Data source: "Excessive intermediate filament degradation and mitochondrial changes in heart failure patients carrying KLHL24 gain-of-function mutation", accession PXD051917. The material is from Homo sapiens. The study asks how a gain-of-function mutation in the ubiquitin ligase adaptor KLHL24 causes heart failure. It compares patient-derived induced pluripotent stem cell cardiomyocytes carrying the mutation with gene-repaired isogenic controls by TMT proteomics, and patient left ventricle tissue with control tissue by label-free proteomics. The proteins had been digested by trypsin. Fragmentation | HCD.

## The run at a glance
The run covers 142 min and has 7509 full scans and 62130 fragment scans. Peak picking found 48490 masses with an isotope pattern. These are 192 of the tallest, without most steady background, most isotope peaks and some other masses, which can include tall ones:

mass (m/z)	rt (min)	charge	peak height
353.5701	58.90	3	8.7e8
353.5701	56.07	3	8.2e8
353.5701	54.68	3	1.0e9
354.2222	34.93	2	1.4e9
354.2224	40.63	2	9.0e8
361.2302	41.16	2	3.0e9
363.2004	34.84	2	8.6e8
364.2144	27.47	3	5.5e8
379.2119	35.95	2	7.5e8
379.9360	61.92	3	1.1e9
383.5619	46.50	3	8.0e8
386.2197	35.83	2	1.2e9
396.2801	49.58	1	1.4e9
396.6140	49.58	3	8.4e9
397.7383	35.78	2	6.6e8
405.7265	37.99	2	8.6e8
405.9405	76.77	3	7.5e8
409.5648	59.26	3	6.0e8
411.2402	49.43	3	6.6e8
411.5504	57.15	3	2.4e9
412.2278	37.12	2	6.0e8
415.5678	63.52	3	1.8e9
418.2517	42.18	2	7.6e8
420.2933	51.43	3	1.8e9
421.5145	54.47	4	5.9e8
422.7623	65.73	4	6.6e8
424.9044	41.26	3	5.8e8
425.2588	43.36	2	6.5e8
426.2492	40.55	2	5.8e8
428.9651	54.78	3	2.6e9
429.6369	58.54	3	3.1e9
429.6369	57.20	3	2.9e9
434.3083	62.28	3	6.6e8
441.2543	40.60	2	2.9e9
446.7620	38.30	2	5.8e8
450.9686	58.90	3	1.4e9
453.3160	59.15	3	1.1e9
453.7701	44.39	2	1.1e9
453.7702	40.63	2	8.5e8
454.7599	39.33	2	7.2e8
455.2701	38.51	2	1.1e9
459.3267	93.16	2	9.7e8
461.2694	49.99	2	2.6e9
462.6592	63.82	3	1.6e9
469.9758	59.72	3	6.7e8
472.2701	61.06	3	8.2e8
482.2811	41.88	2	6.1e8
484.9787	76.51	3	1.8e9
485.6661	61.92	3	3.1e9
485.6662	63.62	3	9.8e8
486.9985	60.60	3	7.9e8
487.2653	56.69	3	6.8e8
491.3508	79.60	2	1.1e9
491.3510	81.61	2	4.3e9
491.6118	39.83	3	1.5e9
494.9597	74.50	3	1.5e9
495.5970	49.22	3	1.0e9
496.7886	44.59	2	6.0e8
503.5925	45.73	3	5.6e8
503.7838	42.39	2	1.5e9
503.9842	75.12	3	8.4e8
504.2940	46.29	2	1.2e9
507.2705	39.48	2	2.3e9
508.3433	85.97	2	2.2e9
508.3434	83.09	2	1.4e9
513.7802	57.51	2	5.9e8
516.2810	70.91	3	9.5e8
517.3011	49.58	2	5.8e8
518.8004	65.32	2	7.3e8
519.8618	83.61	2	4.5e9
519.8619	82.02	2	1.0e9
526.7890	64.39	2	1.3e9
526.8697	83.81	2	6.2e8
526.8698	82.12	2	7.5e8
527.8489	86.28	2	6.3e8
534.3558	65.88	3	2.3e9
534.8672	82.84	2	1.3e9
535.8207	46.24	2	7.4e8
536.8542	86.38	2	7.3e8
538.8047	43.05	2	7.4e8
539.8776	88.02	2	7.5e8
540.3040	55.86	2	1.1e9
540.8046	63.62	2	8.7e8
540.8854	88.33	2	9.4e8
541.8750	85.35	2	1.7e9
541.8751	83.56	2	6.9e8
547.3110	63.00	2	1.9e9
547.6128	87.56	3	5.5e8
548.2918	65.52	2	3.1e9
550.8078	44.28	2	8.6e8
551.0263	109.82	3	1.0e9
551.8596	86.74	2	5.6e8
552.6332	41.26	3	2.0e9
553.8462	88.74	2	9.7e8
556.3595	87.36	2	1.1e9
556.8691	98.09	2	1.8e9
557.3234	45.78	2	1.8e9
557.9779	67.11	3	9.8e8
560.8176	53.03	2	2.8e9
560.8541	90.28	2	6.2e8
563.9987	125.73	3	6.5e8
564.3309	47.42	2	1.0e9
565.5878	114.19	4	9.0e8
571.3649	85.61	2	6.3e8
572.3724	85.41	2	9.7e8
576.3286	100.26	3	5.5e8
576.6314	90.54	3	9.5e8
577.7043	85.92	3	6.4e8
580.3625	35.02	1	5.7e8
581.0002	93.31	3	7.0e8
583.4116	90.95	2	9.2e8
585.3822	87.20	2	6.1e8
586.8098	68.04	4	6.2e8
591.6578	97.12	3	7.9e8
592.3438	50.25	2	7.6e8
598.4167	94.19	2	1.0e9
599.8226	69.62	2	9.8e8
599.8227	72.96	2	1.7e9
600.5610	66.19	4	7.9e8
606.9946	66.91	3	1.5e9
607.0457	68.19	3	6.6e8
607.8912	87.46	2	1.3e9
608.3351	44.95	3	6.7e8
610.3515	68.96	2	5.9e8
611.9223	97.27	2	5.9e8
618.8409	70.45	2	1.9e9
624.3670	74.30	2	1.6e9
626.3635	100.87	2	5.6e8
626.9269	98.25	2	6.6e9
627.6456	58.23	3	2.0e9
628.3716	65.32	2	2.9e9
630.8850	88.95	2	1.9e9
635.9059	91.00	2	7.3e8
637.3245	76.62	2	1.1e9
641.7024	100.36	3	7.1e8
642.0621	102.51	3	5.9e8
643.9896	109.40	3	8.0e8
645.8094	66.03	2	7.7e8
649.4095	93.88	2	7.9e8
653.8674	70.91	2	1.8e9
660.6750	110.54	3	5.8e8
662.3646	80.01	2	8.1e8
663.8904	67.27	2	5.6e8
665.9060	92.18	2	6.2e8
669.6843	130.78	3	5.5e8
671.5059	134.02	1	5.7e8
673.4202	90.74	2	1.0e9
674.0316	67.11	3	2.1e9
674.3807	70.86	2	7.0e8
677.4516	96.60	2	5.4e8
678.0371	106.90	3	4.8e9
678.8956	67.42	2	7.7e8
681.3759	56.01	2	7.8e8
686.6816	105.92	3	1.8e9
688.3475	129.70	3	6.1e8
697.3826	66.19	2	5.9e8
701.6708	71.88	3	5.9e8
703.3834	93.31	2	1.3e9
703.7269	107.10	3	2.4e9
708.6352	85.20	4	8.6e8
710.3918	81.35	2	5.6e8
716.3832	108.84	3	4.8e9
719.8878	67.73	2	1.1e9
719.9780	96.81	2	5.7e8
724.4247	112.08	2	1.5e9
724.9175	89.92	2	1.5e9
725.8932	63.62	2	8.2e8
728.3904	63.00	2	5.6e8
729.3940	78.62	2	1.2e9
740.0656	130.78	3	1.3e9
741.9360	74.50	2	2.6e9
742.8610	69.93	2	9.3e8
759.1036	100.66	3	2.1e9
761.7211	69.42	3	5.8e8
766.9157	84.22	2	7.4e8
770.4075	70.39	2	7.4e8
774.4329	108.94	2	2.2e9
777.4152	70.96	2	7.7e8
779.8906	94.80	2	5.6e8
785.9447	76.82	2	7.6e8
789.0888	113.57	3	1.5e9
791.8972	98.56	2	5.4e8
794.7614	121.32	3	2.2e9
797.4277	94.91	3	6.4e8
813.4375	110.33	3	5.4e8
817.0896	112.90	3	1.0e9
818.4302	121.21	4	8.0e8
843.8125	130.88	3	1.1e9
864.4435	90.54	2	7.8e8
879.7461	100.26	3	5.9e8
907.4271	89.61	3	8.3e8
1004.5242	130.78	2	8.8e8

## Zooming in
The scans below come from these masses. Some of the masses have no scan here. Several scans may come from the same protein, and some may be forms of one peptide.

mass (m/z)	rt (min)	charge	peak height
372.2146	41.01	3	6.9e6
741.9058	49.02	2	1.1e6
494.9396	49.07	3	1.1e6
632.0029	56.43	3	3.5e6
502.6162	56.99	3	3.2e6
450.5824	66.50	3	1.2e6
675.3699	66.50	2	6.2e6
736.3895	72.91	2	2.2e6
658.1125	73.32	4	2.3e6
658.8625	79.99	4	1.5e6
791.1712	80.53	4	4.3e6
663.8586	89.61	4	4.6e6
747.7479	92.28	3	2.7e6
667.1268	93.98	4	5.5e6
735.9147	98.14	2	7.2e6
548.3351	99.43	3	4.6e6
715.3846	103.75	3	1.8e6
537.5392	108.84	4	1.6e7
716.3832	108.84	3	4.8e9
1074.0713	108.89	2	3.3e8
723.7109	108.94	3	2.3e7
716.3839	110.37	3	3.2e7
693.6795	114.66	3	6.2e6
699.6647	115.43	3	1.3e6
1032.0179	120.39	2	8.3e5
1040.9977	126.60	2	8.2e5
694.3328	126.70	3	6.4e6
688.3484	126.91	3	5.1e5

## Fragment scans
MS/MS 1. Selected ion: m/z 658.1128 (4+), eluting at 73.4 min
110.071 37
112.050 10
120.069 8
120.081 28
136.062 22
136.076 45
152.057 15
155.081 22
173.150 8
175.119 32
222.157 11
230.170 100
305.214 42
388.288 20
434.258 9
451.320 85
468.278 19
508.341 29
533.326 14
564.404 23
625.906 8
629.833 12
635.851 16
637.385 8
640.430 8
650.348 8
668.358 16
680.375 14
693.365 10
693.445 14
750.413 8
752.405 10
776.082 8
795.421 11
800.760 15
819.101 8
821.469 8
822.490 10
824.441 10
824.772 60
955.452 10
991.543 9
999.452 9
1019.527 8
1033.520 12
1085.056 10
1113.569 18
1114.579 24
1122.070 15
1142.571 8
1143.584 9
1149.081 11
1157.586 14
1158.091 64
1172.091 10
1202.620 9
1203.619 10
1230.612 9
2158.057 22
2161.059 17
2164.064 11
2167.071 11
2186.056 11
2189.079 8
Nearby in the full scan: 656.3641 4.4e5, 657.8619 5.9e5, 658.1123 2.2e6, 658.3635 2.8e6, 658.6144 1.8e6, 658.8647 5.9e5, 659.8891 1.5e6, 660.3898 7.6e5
Ions assigned:
m/z 136.076: Y immonium
m/z 305.214: tag ion
m/z 451.320: y1
m/z 468.278: b1
m/z 564.404: y2
m/z 635.851: y7^2+
m/z 680.375: b6^2+
m/z 693.365: y8^2+
m/z 693.445: y3
m/z 822.490: y4
m/z 1033.520: b11^2+
Peptide: (tmtpro)-YSQK(tmtpro)EDRYEEEIK(tmtpro) 0.99

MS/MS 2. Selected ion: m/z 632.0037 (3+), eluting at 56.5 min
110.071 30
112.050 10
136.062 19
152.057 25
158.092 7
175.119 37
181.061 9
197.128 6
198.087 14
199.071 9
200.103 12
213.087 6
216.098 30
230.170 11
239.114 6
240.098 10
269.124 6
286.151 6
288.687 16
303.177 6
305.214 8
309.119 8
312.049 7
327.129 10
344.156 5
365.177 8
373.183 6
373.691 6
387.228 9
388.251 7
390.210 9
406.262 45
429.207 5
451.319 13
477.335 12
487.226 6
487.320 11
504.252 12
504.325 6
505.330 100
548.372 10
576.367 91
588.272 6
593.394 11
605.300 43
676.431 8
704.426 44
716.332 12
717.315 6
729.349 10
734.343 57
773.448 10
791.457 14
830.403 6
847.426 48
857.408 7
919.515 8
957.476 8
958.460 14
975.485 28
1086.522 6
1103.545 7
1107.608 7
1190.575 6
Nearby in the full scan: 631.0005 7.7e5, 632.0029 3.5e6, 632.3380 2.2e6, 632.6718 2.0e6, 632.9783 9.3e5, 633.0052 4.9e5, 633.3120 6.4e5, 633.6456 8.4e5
Ions assigned:
m/z 158.092: y1-NH3
m/z 175.119: y1
m/z 198.087: int(QS-H2O)
m/z 200.103: int(AQ)
m/z 216.098: int(QS)
m/z 286.151: y2-NH3
m/z 303.177: y2
m/z 305.214: tag ion
m/z 344.156: int(QSQ)
m/z 373.183: y3-NH3
m/z 390.210: y3
m/z 406.262: b1
m/z 477.335: a2
m/z 487.226: y4-NH3
m/z 487.320: b2-H2O
m/z 504.252: y4
m/z 505.330: b2
m/z 548.372: a3
m/z 576.367: b3
m/z 588.272: y5-NH3
m/z 605.300: y5
m/z 676.431: a4
m/z 704.426: b4
m/z 716.332: y6-H2O
m/z 717.315: y6-NH3
m/z 734.343: y6
m/z 773.448: b5-H2O
m/z 791.457: b5
m/z 830.403: y7-NH3
m/z 847.426: y7
m/z 919.515: b6
m/z 957.476: y8-H2O
m/z 958.460: y8-NH3
m/z 975.485: y8
m/z 1086.522: y9-NH3
m/z 1103.545: y9
m/z 1190.575: y10
Peptide: (tmtpro)-TVAQSQQLETNSQR 0.99

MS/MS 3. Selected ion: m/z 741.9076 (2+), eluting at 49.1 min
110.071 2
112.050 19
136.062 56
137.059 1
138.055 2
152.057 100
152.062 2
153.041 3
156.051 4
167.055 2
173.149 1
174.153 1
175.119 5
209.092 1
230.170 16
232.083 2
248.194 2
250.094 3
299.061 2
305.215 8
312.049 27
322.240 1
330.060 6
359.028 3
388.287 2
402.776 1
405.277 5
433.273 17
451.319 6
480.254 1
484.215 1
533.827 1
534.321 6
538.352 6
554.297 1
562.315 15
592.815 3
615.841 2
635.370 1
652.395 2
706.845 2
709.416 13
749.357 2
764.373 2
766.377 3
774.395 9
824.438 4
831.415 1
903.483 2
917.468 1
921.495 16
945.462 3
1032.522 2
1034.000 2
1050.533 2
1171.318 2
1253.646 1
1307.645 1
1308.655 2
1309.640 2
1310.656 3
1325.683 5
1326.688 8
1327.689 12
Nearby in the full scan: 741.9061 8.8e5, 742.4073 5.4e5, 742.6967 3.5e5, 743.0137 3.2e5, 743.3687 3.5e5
Ions assigned:
m/z 305.215: tag ion
m/z 405.277: a1
m/z 433.273: b1
m/z 451.319: y1
m/z 534.321: a2
m/z 538.352: y2
m/z 562.315: b2
m/z 635.370: y3-NH3
m/z 652.395: y3
m/z 709.416: y4
m/z 774.395: b4
m/z 824.438: y5
m/z 831.415: b5
m/z 903.483: y6-H2O
m/z 917.468: a6
m/z 921.495: y6
m/z 945.462: b6
m/z 1032.522: y7-H2O
m/z 1050.533: y7
Peptide: (tmtpro)-QEPN(deam)GNSK(tmtpro) 0.99

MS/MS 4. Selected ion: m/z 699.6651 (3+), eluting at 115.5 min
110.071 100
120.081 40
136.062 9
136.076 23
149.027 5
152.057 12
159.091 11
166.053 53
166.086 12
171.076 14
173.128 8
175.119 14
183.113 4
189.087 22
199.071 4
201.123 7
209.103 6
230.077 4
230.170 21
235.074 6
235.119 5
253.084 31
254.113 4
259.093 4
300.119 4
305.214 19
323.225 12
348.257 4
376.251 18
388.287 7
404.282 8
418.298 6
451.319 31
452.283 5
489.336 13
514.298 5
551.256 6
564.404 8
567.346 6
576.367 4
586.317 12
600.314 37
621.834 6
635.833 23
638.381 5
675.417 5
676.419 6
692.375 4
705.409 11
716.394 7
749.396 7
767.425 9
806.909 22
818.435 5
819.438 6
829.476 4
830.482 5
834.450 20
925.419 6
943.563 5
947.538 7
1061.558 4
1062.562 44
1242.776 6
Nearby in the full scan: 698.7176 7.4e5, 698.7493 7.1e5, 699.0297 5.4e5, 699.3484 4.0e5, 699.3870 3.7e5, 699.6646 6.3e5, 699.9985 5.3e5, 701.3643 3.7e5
Ions assigned:
m/z 110.071: H immonium
m/z 166.053: y1
m/z 173.128: int(IS-CO)
m/z 183.113: int(IS-H2O)
m/z 189.087: y2-CH4SO
m/z 201.123: int(IS)
m/z 209.103: int(HA)
m/z 230.077: int(ND)
m/z 235.074: y2-H2O
m/z 253.084: y2
m/z 259.093: int(EE)
m/z 305.214: tag ion
m/z 348.257: a1
m/z 376.251: b1
m/z 489.336: b2
m/z 576.367: b3
m/z 600.314: b8^2+
m/z 635.833: b9^2+
m/z 692.375: b10^2+
m/z 705.409: b4
m/z 749.396: b11^2+
m/z 806.909: b12^2+
m/z 834.450: b5
m/z 947.538: b6
m/z 1062.562: b7
Peptide: (tmtpro)-AISEELDHALNDMTSM(ox) 0.99

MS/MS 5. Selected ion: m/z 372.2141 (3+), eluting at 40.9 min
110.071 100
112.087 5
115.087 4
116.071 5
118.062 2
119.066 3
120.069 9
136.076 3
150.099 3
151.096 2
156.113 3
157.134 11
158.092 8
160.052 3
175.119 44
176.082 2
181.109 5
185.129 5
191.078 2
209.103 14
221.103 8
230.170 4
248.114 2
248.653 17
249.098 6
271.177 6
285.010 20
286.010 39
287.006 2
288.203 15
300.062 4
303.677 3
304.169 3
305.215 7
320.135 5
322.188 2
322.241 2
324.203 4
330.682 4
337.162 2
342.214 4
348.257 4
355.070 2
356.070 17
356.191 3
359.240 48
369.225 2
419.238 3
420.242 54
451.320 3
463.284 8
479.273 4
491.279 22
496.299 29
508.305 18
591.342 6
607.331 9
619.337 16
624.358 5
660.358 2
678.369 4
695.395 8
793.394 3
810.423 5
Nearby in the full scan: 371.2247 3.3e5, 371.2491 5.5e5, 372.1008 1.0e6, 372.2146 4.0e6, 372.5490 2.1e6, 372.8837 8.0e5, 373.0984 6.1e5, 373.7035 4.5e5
Ions assigned:
m/z 110.071: H immonium
m/z 112.087: R-NH3 immonium
m/z 157.134: int(AL-CO)
m/z 158.092: y1-NH3
m/z 175.119: y1
m/z 181.109: int(HA-CO)
m/z 185.129: int(AL)
m/z 209.103: int(HA)
m/z 248.653: y4^2+
m/z 271.177: y2-NH3
m/z 288.203: y2
m/z 304.169: y5-NH3^2+
m/z 305.215: tag ion
m/z 322.188: int(HAL)
m/z 337.162: int(AQH)
m/z 342.214: y3-NH3
m/z 359.240: y3
m/z 420.242: b1
m/z 463.284: a2
m/z 479.273: y4-NH3
m/z 491.279: b2
m/z 496.299: y4
m/z 591.342: a3
m/z 607.331: y5-NH3
m/z 619.337: b3
m/z 624.358: y5
m/z 678.369: y6-NH3
m/z 695.395: y6
Peptide: (tmtpro)-DAQHALR 0.99

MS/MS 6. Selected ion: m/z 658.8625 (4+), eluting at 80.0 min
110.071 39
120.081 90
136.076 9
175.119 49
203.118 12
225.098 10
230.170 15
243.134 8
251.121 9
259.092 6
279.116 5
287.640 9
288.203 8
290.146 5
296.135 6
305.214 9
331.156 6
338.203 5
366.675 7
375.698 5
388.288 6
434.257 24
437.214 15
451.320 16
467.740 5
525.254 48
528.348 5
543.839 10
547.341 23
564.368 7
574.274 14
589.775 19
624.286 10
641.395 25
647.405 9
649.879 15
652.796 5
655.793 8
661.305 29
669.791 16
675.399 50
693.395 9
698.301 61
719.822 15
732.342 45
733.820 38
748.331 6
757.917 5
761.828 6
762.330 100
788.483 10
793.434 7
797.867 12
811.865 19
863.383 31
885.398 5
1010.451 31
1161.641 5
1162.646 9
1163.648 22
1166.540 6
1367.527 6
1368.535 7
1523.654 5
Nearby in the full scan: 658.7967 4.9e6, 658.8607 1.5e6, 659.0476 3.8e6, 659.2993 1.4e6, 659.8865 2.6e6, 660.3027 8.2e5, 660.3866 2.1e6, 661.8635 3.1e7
Ions assigned:
m/z 110.071: H immonium
m/z 175.119: y1
m/z 305.214: tag ion
m/z 434.257: b1
m/z 543.839: y6^2+
m/z 547.341: b2
m/z 647.405: a3
m/z 649.879: y8^2+
m/z 675.399: b3
m/z 693.395: y9^2+
m/z 757.917: y10^2+
m/z 788.483: b4
m/z 793.434: y11^2+
Peptide: (tmtpro)-ELQLEEAESPDITHQK(tmtpro)R selected as M+1 0.99

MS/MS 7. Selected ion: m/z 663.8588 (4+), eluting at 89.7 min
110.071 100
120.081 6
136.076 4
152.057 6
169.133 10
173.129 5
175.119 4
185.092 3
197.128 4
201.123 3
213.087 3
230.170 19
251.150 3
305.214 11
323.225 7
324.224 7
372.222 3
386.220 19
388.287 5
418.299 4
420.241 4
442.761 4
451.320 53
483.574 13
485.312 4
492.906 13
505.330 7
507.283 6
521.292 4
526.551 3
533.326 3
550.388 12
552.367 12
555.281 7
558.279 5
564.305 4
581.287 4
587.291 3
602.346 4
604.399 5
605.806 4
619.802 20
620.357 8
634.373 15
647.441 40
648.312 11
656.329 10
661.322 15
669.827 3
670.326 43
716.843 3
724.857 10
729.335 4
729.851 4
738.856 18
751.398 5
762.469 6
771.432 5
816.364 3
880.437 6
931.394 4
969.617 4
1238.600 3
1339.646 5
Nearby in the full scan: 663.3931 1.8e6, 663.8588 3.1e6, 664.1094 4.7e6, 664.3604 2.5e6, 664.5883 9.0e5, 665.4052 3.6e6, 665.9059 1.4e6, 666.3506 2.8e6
Ions assigned:
m/z 110.071: H immonium
m/z 120.081: F immonium
m/z 169.133: int(PV-CO)
m/z 173.129: int(SL-CO)
m/z 185.092: int(DP-CO)
m/z 197.128: int(PV)
m/z 201.123: int(SL)
m/z 213.087: int(DP)
m/z 251.150: int(HL)
m/z 305.214: tag ion
m/z 324.224: y3^2+
m/z 451.320: y1
m/z 492.906: b10^3+
m/z 550.388: y2
m/z 555.281: b7^2+
m/z 619.802: b8^2+
m/z 647.441: y3
m/z 661.322: b9-H2O^2+
m/z 670.326: b9^2+
m/z 729.851: b10-H2O^2+
m/z 738.856: b10^2+
m/z 762.469: y4
m/z 880.437: b13-H2O^2+
m/z 1238.600: b8
m/z 1339.646: b9
Peptide: (tmtpro)-GDREAFEETHLTSLDPVK(tmtpro) 0.90

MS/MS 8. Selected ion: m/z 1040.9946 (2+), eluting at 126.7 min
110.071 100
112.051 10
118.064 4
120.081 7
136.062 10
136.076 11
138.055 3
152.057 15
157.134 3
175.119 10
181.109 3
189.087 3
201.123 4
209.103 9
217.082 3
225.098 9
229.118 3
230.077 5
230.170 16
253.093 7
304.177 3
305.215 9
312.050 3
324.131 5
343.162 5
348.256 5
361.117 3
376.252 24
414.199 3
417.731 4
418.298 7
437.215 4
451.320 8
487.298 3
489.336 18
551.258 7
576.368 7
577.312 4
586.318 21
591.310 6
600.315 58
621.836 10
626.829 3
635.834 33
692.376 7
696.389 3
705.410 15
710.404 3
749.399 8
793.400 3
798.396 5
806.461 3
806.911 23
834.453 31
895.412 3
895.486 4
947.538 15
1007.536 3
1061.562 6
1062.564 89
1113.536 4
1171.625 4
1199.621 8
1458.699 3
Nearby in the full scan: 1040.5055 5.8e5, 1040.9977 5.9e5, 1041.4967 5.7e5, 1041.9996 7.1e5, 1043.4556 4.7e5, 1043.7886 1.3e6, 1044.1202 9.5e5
Relative to scan 4, this peptide measures about 16.00 Da lighter. Recurring here: that scan's b5, b6, b7, b8^2+, b9^2+, b10^2+, b11^2+ and b12^2+.
Ions assigned:
m/z 110.071: H immonium
m/z 181.109: int(HA-CO)
m/z 189.087: int(TS)
m/z 201.123: int(IS)
m/z 209.103: int(HA)
m/z 217.082: int(SE)
m/z 225.098: int(DH-CO)
m/z 229.118: int(LD)
m/z 230.077: int(ND)
m/z 253.093: int(DH)
m/z 305.215: tag ion
m/z 324.131: int(DHA)
m/z 343.162: int(LND)
m/z 348.256: a1
m/z 361.117: int(NDM)
m/z 376.252: b1
m/z 414.199: int(ALND)
m/z 437.215: int(LDHA)
m/z 489.336: b2
m/z 576.368: b3
m/z 591.310: b8-H2O^2+
m/z 600.315: b8^2+
m/z 626.829: b9-H2O^2+
m/z 635.834: b9^2+
m/z 692.376: b10^2+
m/z 705.410: b4
m/z 749.399: b11^2+
m/z 798.396: b12-NH3^2+
m/z 806.461: a5
m/z 806.911: b12^2+
m/z 834.453: b5
m/z 947.538: b6
m/z 1062.564: b7
m/z 1171.625: a8
m/z 1199.621: b8
Peptide: (tmtpro)-AISEELDHALNDMTSM 0.99

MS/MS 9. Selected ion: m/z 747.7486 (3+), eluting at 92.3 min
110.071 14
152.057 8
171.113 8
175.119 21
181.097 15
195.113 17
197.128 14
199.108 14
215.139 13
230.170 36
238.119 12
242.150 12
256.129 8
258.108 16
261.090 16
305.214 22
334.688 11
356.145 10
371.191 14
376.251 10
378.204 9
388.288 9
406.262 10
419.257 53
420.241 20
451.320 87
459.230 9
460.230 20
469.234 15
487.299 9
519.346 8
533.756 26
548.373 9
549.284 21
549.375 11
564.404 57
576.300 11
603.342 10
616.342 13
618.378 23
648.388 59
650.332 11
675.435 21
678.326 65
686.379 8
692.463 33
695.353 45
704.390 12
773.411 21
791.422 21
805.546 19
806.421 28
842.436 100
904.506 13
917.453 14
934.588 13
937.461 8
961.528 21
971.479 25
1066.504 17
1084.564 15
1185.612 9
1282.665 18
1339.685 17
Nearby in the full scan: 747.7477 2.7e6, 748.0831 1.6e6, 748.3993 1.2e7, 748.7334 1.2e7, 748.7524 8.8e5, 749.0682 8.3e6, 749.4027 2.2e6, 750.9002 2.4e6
Ions assigned:
m/z 305.214: tag ion
m/z 371.191: int(EIQ)
m/z 451.320: y1
m/z 460.230: b5-H2O^2+
m/z 469.234: b5^2+
m/z 533.756: b6^2+
m/z 564.404: y2
m/z 675.435: y3-NH3
m/z 692.463: y3
m/z 805.546: y4
m/z 806.421: b4
m/z 934.588: y5
m/z 937.461: b5
m/z 1066.504: b6
Peptide: DEEK(tmtpro)MEIQEIQLK(tmtpro) 0.55; else DEEK(tmtpro)MELQEIQLK(tmtpro) 0.40
I/L variants: identical fragment masses.

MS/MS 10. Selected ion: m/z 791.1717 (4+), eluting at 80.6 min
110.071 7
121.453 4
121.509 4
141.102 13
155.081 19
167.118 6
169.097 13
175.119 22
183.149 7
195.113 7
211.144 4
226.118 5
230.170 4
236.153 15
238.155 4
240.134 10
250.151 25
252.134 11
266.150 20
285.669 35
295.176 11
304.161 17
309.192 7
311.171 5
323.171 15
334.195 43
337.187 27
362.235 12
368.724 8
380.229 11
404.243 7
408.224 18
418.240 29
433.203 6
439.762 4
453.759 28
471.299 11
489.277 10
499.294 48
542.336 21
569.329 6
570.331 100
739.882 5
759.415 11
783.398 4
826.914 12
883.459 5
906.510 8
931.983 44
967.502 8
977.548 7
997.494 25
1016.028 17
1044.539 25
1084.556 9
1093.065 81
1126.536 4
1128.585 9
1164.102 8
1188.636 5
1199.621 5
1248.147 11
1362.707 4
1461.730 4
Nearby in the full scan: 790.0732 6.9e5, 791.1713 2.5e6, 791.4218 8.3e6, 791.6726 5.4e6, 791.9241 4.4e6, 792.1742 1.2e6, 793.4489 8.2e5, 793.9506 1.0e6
Ions assigned:
m/z 110.071: H immonium
m/z 141.102: int(AP-CO)
m/z 155.081: int(PG)
m/z 167.118: int(PP-CO)
m/z 169.097: int(AP)
m/z 175.119: y1
m/z 183.149: int(PL-CO)
m/z 195.113: int(PP)
m/z 211.144: int(PL)
m/z 226.118: int(PQ)
m/z 240.134: int(PAA)
m/z 250.151: b2^2+
m/z 252.134: int(PGP)
m/z 266.150: int(APP)
m/z 285.669: b3^2+
m/z 304.161: y2
m/z 311.171: int(PAAA)
m/z 323.171: int(PPQ)
m/z 334.195: b4^2+
m/z 337.187: int(APPA)
m/z 362.235: b1
m/z 408.224: int(PPAAA)
m/z 418.240: b6^2+
m/z 433.203: y3
m/z 453.759: b7^2+
m/z 471.299: a2
m/z 489.277: b8^2+
m/z 499.294: b2
m/z 542.336: a3
m/z 570.331: b3
m/z 739.882: y12^2+
m/z 783.398: y13^2+
m/z 826.914: y14^2+
m/z 883.459: y15^2+
m/z 906.510: b7
m/z 931.983: y16^2+
m/z 967.502: y17^2+
m/z 977.548: b8
m/z 997.494: y8
m/z 1016.028: y18^2+
m/z 1044.539: y19^2+
m/z 1084.556: y20-NH3^2+
m/z 1093.065: y20^2+
m/z 1126.536: y9
m/z 1128.585: y21^2+
m/z 1164.102: y22^2+
m/z 1199.621: y23^2+
m/z 1248.147: y24^2+
m/z 1461.730: y12-NH3
Peptide: (tmtpro)-GHAPPAAAPGPAPLSSPVREPPQLEEER 0.99

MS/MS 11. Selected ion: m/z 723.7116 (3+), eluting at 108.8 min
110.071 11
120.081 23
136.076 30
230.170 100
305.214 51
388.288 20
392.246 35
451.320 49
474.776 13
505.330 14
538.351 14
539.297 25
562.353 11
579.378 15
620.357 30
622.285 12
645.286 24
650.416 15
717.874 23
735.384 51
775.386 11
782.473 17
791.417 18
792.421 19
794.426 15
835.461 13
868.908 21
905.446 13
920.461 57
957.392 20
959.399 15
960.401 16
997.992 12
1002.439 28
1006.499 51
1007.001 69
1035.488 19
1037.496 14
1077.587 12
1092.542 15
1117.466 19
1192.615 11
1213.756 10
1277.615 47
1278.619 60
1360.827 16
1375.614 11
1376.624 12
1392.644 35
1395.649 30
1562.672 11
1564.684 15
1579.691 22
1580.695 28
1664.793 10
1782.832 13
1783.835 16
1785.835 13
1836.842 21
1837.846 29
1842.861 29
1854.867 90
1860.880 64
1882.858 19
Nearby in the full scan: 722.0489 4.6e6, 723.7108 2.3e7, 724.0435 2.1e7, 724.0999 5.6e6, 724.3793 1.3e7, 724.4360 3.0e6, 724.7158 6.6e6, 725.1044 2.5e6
Ions assigned: nothing assigned
Peptide: not identified

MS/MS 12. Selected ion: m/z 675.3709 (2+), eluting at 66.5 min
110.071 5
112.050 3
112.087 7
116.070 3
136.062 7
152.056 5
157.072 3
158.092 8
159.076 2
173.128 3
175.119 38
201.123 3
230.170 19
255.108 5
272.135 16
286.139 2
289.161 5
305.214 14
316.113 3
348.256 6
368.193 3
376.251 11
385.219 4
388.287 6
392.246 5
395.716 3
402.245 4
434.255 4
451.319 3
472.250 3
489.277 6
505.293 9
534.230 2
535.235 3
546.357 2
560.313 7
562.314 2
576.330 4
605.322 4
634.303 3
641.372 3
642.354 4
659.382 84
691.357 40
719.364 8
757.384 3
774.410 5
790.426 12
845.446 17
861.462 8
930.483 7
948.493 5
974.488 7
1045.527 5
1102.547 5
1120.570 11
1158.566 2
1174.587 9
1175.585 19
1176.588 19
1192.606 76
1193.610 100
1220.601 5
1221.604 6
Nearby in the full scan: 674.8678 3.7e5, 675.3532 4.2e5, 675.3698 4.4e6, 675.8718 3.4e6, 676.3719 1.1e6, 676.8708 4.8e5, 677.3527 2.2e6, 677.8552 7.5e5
Ions assigned:
m/z 112.087: R-NH3 immonium
m/z 158.092: y1-NH3
m/z 159.076: int(AS)
m/z 173.128: int(SL-CO)
m/z 175.119: y1
m/z 201.123: int(SL)
m/z 272.135: y2-NH3
m/z 286.139: int(ADV)
m/z 289.161: y2
m/z 305.214: tag ion
m/z 316.113: int(EAD)
m/z 348.256: a1
m/z 376.251: b1
m/z 385.219: y3-NH3
m/z 402.245: y3
m/z 472.250: y4-NH3
m/z 489.277: y4
m/z 505.293: b2
m/z 560.313: y5
m/z 576.330: b3
m/z 641.372: y6-H2O
m/z 642.354: y6-NH3
m/z 659.382: y6
m/z 691.357: b4
m/z 757.384: y7-NH3
m/z 774.410: y7
m/z 790.426: b5
m/z 845.446: y8
m/z 861.462: b6
m/z 930.483: b7-H2O
m/z 948.493: b7
m/z 974.488: y9
Peptide: (tmtpro)-AEADVASLNR 0.99

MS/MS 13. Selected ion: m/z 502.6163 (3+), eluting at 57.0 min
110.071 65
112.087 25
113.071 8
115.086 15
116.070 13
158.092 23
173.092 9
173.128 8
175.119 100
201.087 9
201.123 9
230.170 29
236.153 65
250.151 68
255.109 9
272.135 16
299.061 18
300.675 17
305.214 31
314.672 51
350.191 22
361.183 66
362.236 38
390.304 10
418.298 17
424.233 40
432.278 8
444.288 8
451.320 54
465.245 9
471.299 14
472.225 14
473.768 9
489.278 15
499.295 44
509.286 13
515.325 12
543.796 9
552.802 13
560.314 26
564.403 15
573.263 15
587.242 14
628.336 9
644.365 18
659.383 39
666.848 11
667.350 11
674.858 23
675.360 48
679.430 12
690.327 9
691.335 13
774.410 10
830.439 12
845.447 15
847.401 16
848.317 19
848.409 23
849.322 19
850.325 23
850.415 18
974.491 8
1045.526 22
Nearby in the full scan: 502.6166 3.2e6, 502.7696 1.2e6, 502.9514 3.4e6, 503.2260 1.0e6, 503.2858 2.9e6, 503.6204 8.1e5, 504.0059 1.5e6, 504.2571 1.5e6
Relative to scan 12, the neutral mass is about 156.10 Da heavier. Shared peaks include scan 12's y1, y4, y5, y6, y7, y8 and y9.
Ions assigned:
m/z 112.087: R-NH3 immonium
m/z 158.092: y1-NH3
m/z 175.119: y1
m/z 272.135: y2-NH3
m/z 305.214: tag ion
m/z 424.233: b5^2+
m/z 473.768: b6^2+
m/z 489.278: y4
m/z 509.286: b7^2+
m/z 515.325: b2-NH3
m/z 543.796: b8-H2O^2+
m/z 552.802: b8^2+
m/z 560.314: y5
m/z 644.365: b3-NH3
m/z 659.383: y6
m/z 774.410: y7
m/z 830.439: b5-NH3
m/z 845.447: y8
m/z 974.491: y9
m/z 1045.526: y10
Peptide: (tmtpro)-RAEADVASLNR 0.99

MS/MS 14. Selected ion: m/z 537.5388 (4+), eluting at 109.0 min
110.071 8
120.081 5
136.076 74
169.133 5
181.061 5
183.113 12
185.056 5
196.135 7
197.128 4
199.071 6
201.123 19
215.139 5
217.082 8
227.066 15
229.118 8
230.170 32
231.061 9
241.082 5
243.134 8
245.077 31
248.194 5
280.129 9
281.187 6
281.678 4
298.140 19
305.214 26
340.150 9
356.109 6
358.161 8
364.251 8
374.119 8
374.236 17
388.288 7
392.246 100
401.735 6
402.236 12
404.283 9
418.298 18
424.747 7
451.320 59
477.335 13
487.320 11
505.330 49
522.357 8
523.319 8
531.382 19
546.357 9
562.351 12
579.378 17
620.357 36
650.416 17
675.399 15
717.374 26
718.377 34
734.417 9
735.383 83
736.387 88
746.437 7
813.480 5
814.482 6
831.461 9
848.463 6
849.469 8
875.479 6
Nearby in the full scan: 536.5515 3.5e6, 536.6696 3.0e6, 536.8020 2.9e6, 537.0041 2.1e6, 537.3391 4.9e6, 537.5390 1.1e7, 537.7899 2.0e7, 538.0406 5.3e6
Ions assigned:
m/z 136.076: Y immonium
m/z 201.123: int(ID-CO)
m/z 215.139: int(LE-CO)
m/z 217.082: int(ED-CO)
m/z 227.066: int(ED-H2O)
m/z 229.118: int(ID)
m/z 231.061: int(DD)
m/z 243.134: int(LE)
m/z 245.077: int(ED)
m/z 281.678: y2-NH3^2+
m/z 305.214: tag ion
m/z 340.150: int(DLE-H2O)
m/z 356.109: int(EDE-H2O)
m/z 358.161: int(DLE)
m/z 364.251: a1
m/z 374.119: int(EDE)
m/z 392.246: b1
m/z 451.320: y1
m/z 477.335: a2
m/z 487.320: b2-H2O
m/z 505.330: b2
m/z 562.351: y2-NH3
m/z 579.378: y2
m/z 620.357: b3
m/z 650.416: y3
m/z 717.374: b4-H2O
m/z 735.383: b4
m/z 813.480: y4
m/z 848.463: b5
Peptide: (tmtpro)-SIDDLEDELYAQK(tmtpro) 0.99

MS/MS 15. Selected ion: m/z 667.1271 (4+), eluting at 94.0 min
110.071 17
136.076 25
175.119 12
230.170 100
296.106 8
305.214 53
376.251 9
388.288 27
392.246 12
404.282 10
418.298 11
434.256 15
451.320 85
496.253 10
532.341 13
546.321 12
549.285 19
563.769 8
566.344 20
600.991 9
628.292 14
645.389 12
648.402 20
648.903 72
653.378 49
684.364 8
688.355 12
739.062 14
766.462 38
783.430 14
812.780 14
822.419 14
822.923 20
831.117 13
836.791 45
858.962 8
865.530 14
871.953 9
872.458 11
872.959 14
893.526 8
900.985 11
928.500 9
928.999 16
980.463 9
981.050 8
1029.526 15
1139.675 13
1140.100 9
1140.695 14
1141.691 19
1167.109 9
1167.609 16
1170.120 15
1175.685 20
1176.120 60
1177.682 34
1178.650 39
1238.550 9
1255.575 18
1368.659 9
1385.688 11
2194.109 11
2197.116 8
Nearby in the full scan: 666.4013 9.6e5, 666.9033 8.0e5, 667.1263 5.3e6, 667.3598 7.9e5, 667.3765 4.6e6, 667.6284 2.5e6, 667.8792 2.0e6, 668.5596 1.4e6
Ions assigned:
m/z 136.076: Y immonium
m/z 305.214: tag ion
m/z 434.256: b1
m/z 451.320: y1
m/z 549.285: b2
m/z 563.769: b6^2+
m/z 566.344: y2
m/z 600.991: b9^3+
m/z 628.292: b7^2+
m/z 653.378: y3
m/z 688.355: b3-NH3
m/z 739.062: b13^3+
m/z 766.462: y4
m/z 865.530: y5
m/z 900.985: b9^2+
m/z 980.463: b5-NH3
m/z 981.050: y11^2+
m/z 1238.550: b7-NH3
m/z 1255.575: b7
m/z 1368.659: b8
Peptide: (tmtpro)-EDRYEEEIK(tmtpro)VLSDK(tmtpro) 0.99

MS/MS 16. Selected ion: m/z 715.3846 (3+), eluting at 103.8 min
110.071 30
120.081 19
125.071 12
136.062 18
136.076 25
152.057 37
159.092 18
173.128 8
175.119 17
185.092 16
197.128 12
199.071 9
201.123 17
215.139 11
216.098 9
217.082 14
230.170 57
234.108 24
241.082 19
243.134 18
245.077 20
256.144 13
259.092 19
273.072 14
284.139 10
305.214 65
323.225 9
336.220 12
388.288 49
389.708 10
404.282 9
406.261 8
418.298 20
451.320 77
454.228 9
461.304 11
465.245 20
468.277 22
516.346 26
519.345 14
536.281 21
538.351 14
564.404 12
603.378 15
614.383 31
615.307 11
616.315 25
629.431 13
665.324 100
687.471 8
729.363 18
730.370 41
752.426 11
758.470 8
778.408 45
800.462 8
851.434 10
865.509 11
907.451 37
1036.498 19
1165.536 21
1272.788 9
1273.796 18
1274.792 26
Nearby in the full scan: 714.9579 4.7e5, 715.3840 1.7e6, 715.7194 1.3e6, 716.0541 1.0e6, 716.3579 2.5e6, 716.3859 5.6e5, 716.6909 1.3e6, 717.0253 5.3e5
Ions assigned:
m/z 216.098: y2-H2O
m/z 217.082: y2-NH3
m/z 234.108: y2
m/z 305.214: tag ion
m/z 465.245: b1
m/z 536.281: b2
m/z 665.324: b3
m/z 778.408: b4
m/z 907.451: b5
m/z 1036.498: b6
m/z 1165.536: b7
Peptide: (tmtpro)-C(cam)AELEEELK(tmtpro)TVTN 0.99

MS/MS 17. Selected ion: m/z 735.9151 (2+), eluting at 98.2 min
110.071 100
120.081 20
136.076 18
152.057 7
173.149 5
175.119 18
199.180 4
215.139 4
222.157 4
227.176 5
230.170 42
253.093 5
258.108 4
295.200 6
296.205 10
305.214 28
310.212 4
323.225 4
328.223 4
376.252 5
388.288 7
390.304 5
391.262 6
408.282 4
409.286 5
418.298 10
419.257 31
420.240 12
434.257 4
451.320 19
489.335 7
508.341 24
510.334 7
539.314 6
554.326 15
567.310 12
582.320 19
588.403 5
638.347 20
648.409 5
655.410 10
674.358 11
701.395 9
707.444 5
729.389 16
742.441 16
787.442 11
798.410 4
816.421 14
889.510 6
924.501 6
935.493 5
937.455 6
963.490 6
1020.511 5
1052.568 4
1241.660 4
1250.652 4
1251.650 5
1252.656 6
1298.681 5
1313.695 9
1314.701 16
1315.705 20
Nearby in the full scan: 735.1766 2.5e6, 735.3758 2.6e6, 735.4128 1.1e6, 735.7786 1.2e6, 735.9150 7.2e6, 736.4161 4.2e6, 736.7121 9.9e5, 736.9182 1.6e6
Ions assigned:
m/z 120.081: F immonium
m/z 136.076: Y immonium
m/z 305.214: tag ion
m/z 391.262: a1
m/z 419.257: b1
m/z 451.320: y1
m/z 508.341: y2
m/z 554.326: a2
m/z 582.320: b2
m/z 655.410: y3
m/z 701.395: a3
m/z 729.389: b3
m/z 742.441: y4
m/z 798.410: b4-H2O
m/z 816.421: b4
m/z 889.510: y5
m/z 935.493: a5
m/z 963.490: b5
m/z 1020.511: b6
m/z 1052.568: y6
Peptide: (tmtpro)-NYFSFGK(tmtpro) 0.99

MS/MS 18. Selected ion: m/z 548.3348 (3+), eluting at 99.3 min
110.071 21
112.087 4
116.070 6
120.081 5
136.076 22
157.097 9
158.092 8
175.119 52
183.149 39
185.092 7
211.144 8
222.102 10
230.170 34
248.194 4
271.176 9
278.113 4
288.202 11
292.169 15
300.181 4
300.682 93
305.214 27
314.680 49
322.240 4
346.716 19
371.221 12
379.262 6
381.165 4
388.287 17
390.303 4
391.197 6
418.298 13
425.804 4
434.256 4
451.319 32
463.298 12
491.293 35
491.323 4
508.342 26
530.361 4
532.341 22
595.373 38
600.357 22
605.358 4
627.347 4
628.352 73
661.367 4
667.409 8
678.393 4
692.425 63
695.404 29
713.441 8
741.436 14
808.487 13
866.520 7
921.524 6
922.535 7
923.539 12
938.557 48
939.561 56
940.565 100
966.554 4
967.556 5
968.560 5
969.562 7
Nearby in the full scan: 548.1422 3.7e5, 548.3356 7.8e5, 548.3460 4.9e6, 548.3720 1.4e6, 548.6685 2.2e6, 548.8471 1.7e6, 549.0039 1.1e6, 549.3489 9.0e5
Ions assigned:
m/z 110.071: H immonium
m/z 305.214: tag ion
m/z 314.680: b2^2+
m/z 346.716: y4^2+
m/z 371.221: b3^2+
m/z 451.319: y1
m/z 463.298: a1
m/z 491.293: b1
m/z 508.342: y2
m/z 595.373: y3
m/z 600.357: a2
m/z 628.352: b2
m/z 692.425: y4
m/z 713.441: a3
m/z 741.436: b3
Peptide: (tmtpro)-WHIPIPSGK(tmtpro) 0.99

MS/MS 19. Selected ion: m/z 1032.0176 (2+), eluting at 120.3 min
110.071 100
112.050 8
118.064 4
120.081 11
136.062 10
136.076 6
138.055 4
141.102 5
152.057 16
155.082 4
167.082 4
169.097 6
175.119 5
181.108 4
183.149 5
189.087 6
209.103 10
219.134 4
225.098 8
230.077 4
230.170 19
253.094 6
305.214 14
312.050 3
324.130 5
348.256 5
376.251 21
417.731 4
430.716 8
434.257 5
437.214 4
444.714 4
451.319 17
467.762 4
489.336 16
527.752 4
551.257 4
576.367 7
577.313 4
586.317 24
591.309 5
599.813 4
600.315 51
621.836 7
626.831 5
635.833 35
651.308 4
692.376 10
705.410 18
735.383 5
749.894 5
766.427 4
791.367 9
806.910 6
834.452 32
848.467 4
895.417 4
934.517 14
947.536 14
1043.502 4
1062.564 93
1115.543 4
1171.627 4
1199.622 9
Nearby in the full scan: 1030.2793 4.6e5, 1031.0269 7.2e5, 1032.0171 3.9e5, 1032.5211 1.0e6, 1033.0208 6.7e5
Ions assigned:
m/z 110.071: H immonium
m/z 181.108: int(HA-CO)
m/z 189.087: int(TS)
m/z 209.103: int(HA)
m/z 219.134: y2
m/z 225.098: int(DH-CO)
m/z 230.077: int(ND)
m/z 253.094: int(DH)
m/z 305.214: tag ion
m/z 324.130: int(DHA)
m/z 348.256: a1
m/z 376.251: b1
m/z 437.214: int(LDHA)
m/z 489.336: b2
m/z 576.367: b3
m/z 591.309: b8-H2O^2+
m/z 600.315: b8^2+
m/z 626.831: b9-H2O^2+
m/z 635.833: b9^2+
m/z 692.376: b10^2+
m/z 705.410: b4
m/z 806.910: b12^2+
m/z 834.452: b5
m/z 947.536: b6
m/z 1062.564: b7
m/z 1171.627: a8
m/z 1199.622: b8
Peptide: (tmtpro)-AISEELDHALNDMTSI 0.99

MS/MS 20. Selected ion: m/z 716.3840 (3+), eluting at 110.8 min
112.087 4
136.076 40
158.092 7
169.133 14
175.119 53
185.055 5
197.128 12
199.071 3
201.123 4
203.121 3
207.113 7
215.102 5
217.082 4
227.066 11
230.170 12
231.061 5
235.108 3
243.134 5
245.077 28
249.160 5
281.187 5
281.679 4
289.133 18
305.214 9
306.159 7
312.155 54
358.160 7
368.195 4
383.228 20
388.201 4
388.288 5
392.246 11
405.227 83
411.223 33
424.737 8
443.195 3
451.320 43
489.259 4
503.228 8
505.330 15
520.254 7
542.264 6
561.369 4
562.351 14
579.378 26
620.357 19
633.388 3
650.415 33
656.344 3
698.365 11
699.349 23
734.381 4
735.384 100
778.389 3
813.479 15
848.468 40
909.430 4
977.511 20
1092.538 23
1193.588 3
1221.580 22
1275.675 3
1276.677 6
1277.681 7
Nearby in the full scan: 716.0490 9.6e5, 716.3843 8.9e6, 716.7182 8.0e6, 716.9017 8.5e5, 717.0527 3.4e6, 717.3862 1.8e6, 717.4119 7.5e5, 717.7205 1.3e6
Same neutral mass as scan 14, at another charge, but 2 min later. Recurring here: scan 14's b2, b3, b4, b5, y1, y2, y3 and y4.
Ions assigned:
m/z 136.076: Y immonium
m/z 207.113: int(YA-CO)
m/z 217.082: int(ED-CO)
m/z 227.066: int(ED-H2O)
m/z 231.061: int(DD)
m/z 235.108: int(YA)
m/z 243.134: int(LE)
m/z 245.077: int(ED)
m/z 281.679: y2-NH3^2+
m/z 305.214: tag ion
m/z 358.160: int(DLE)
m/z 392.246: b1
m/z 451.320: y1
m/z 505.330: b2
m/z 561.369: y2-H2O
m/z 562.351: y2-NH3
m/z 579.378: y2
m/z 620.357: b3
m/z 633.388: y3-NH3
m/z 650.415: y3
m/z 698.365: y9-NH3^2+
m/z 735.384: b4
m/z 813.479: y4
m/z 848.468: b5
m/z 977.511: b6
m/z 1092.538: b7
m/z 1193.588: a8
m/z 1221.580: b8
Peptide: (tmtpro)-SIDDLEDELYAQK(tmtpro) 0.99

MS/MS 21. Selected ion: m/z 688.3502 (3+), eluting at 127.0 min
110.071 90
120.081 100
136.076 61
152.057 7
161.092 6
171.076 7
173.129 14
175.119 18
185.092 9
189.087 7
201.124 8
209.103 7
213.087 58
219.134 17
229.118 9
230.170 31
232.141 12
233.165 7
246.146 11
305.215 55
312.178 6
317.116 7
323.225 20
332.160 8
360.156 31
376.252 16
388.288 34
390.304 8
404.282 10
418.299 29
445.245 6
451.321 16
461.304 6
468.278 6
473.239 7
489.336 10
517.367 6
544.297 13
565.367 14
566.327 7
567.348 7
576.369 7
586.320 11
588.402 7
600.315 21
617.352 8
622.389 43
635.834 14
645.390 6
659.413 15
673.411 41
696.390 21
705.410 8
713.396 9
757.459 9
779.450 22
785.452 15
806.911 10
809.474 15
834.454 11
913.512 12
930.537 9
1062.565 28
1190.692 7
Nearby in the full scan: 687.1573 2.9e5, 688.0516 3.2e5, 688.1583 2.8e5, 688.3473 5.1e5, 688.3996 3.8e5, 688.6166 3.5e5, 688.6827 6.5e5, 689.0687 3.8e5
The same neutral mass as scan 19, at another charge, but 7 min later. Recurring here: that scan's b3, b4, b5, b7, b8^2+, b9^2+, b12^2+ and y2.
Ions assigned:
m/z 110.071: H immonium
m/z 201.124: y2-H2O
m/z 219.134: y2
m/z 305.215: tag ion
m/z 376.252: b1
m/z 489.336: b2
m/z 576.369: b3
m/z 600.315: b8^2+
m/z 635.834: b9^2+
m/z 705.410: b4
m/z 806.911: b12^2+
m/z 834.454: b5
m/z 1062.565: b7
Peptide: (tmtpro)-AISEELDHALNDMTSI 0.99

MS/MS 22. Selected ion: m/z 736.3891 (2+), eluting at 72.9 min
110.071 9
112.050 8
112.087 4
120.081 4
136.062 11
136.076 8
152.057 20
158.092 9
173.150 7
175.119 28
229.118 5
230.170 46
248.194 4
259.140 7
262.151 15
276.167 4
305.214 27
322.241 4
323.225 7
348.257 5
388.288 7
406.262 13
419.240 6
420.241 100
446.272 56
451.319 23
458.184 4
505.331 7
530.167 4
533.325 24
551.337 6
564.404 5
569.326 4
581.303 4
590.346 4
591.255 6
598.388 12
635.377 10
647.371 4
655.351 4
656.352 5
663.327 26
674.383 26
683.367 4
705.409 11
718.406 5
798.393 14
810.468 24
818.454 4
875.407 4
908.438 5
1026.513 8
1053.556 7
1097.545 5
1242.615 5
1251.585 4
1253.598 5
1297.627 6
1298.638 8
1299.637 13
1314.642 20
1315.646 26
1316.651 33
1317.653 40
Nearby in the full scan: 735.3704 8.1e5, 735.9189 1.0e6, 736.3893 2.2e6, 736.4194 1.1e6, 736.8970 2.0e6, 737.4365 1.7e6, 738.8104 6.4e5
Ions assigned:
m/z 112.087: R-NH3 immonium
m/z 136.076: Y immonium
m/z 158.092: y1-NH3
m/z 175.119: y1
m/z 259.140: y2-NH3
m/z 276.167: y2
m/z 305.214: tag ion
m/z 406.262: b1
m/z 446.272: y4
m/z 458.184: int(NDID)
m/z 569.326: b2
m/z 674.383: y6
m/z 683.367: b3
m/z 798.393: b4
m/z 1026.513: b6
m/z 1097.545: b7
Peptide: (tmtpro)-TYNDIDAVTR 0.99

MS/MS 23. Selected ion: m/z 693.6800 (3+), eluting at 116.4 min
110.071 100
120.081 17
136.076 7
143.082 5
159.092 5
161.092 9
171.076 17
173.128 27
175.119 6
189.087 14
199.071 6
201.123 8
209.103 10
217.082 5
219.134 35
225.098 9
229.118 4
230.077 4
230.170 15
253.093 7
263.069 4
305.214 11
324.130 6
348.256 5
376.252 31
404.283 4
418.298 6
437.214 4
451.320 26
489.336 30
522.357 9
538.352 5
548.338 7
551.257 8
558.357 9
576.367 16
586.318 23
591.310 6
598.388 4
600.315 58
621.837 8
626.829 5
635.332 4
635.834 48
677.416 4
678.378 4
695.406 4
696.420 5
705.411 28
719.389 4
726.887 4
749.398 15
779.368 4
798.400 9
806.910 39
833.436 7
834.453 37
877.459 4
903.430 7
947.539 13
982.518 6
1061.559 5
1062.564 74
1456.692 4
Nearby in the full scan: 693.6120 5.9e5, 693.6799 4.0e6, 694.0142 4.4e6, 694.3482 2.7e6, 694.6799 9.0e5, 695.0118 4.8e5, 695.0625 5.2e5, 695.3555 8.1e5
Compared with scan 21, the neutral mass is about 15.99 Da heavier. The peaks in common include scan 21's b3, b4, b5, b7, b8^2+, b9^2+, b12^2+ and y2.
Ions assigned:
m/z 110.071: H immonium
m/z 161.092: int(TS-CO)
m/z 171.076: int(TS-H2O)
m/z 189.087: int(TS)
m/z 199.071: int(SE-H2O)
m/z 201.123: y2-H2O
m/z 209.103: int(HA)
m/z 217.082: int(SE)
m/z 219.134: y2
m/z 225.098: int(DH-CO)
m/z 229.118: int(LD)
m/z 230.077: int(ND)
m/z 253.093: int(DH)
m/z 263.069: int(DM(ox))
m/z 305.214: tag ion
m/z 324.130: int(DHA)
m/z 348.256: a1
m/z 376.252: b1
m/z 437.214: int(LDHA)
m/z 489.336: b2
m/z 558.357: b3-H2O
m/z 576.367: b3
m/z 591.310: b8-H2O^2+
m/z 600.315: b8^2+
m/z 626.829: b9-H2O^2+
m/z 635.834: b9^2+
m/z 677.416: a4
m/z 705.411: b4
m/z 749.398: b11^2+
m/z 798.400: b12-NH3^2+
m/z 806.910: b12^2+
m/z 834.453: b5
m/z 947.539: b6
m/z 1062.564: b7
Peptide: (tmtpro)-AISEELDHALNDM(ox)TSI 0.99

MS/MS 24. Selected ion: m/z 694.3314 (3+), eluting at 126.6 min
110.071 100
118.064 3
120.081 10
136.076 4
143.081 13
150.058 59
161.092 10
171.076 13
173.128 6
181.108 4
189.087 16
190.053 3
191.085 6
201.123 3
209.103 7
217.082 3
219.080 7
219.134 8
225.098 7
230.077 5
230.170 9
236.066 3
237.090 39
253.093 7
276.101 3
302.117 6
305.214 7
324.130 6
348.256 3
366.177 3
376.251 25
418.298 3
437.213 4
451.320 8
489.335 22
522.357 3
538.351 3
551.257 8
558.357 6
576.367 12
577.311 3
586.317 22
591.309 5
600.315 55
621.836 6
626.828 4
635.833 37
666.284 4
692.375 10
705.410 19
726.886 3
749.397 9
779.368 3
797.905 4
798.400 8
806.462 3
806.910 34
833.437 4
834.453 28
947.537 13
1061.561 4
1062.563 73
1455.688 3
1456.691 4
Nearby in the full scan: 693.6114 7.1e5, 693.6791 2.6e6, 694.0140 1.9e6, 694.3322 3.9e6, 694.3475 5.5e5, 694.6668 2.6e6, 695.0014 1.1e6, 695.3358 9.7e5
The same neutral mass as scan 8, at another charge and at about the same time. Recurring here: that scan's b5, b6, b7, b8^2+, b9^2+, b10^2+, b11^2+ and b12^2+.
Ions assigned:
m/z 110.071: H immonium
m/z 150.058: y1
m/z 161.092: int(TS-CO)
m/z 171.076: int(TS-H2O)
m/z 173.128: int(IS-CO)
m/z 181.108: int(HA-CO)
m/z 189.087: int(TS)
m/z 201.123: int(IS)
m/z 209.103: int(HA)
m/z 217.082: int(SE)
m/z 219.080: y2-H2O
m/z 225.098: int(DH-CO)
m/z 230.077: int(ND)
m/z 237.090: y2
m/z 253.093: int(DH)
m/z 305.214: tag ion
m/z 324.130: int(DHA)
m/z 348.256: a1
m/z 366.177: int(LDH)
m/z 376.251: b1
m/z 437.213: int(LDHA)
m/z 489.335: b2
m/z 558.357: b3-H2O
m/z 576.367: b3
m/z 591.309: b8-H2O^2+
m/z 600.315: b8^2+
m/z 626.828: b9-H2O^2+
m/z 635.833: b9^2+
m/z 692.375: b10^2+
m/z 705.410: b4
m/z 749.397: b11^2+
m/z 797.905: b12-H2O^2+
m/z 798.400: b12-NH3^2+
m/z 806.462: a5
m/z 806.910: b12^2+
m/z 834.453: b5
m/z 947.537: b6
m/z 1062.563: b7
Peptide: (tmtpro)-AISEELDHALNDMTSM 0.99

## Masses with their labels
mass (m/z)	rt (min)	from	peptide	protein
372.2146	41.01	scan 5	(tmtpro)-DAQHALR	RFC3
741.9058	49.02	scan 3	(tmtpro)-QEPN(deam)GNSK(tmtpro)	TMEM87A
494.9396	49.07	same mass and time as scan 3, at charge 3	(tmtpro)-QEPN(deam)GNSK(tmtpro)	TMEM87A
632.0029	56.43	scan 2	(tmtpro)-TVAQSQQLETNSQR	RFC3
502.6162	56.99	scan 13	(tmtpro)-RAEADVASLNR	a variant or close relative of TPM1
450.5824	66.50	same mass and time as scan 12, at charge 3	(tmtpro)-AEADVASLNR	TPM1 (or a close relative)
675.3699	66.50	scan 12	(tmtpro)-AEADVASLNR	TPM1 (or a close relative)
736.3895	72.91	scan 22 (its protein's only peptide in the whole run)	(tmtpro)-TYNDIDAVTR	TRAK1 (rests on one peptide)
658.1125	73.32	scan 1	(tmtpro)-YSQK(tmtpro)EDRYEEEIK(tmtpro)	TPM1
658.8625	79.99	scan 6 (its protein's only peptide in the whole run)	(tmtpro)-ELQLEEAESPDITHQK(tmtpro)R selected as M+1	TRAK1 (rests on one peptide)
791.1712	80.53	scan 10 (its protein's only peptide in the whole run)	(tmtpro)-GHAPPAAAPGPAPLSSPVREPPQLEEER	TMEM163 (rests on one peptide)
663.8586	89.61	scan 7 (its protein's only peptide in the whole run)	(tmtpro)-GDREAFEETHLTSLDPVK(tmtpro)	PNPO (rests on one peptide)
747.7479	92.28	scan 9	DEEK(tmtpro)MEIQEIQLK(tmtpro) (I or L uncertain)	TPM1 (or a close relative)
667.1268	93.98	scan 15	(tmtpro)-EDRYEEEIK(tmtpro)VLSDK(tmtpro)	TPM1
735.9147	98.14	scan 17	(tmtpro)-NYFSFGK(tmtpro)	TMEM87A
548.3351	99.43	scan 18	(tmtpro)-WHIPIPSGK(tmtpro)	TMEM87A
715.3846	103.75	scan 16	(tmtpro)-C(cam)AELEEELK(tmtpro)TVTN	TPM1
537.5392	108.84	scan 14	(tmtpro)-SIDDLEDELYAQK(tmtpro)	TPM1
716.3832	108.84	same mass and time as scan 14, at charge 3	(tmtpro)-SIDDLEDELYAQK(tmtpro)	TPM1
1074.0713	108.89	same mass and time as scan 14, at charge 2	(tmtpro)-SIDDLEDELYAQK(tmtpro)	TPM1
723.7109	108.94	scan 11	no label	-
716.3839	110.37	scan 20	(tmtpro)-SIDDLEDELYAQK(tmtpro)	TPM1
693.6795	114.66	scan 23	(tmtpro)-AISEELDHALNDM(ox)TSI	TPM1 (or a close relative)
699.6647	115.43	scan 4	(tmtpro)-AISEELDHALNDMTSM(ox)	a variant or close relative of TPM1
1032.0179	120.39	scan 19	(tmtpro)-AISEELDHALNDMTSI	TPM1 (or a close relative)
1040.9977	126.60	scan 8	(tmtpro)-AISEELDHALNDMTSM	a variant or close relative of TPM1
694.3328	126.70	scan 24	(tmtpro)-AISEELDHALNDMTSM	a variant or close relative of TPM1
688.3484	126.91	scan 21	(tmtpro)-AISEELDHALNDMTSI	TPM1 (or a close relative)

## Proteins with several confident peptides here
- Scans 1, 4, 8, 9, 12, 13, 14, 15, 16, 19, 20, 21, 23 and 24: 9 peptides of Tropomyosin alpha-1 chain (TPM1, P09493) or of its close relatives.
- Scans 2 and 5: 2 peptides of Replication factor C subunit 3 (RFC3, P40938). These scans cover residues 114-127 and 143-149 of its 356 residues.
- Scans 3, 17 and 18: 3 peptides of Transmembrane protein 87A (TMEM87A, Q8NBN3). These scans cover residues 42-57 and 502-509 of its 555 residues.
- Scans 6 and 22: 2 peptides of Trafficking kinesin-binding protein 1 (TRAK1, Q9UPV9). These scans cover residues 108-117 and 385-401 of its 953 residues.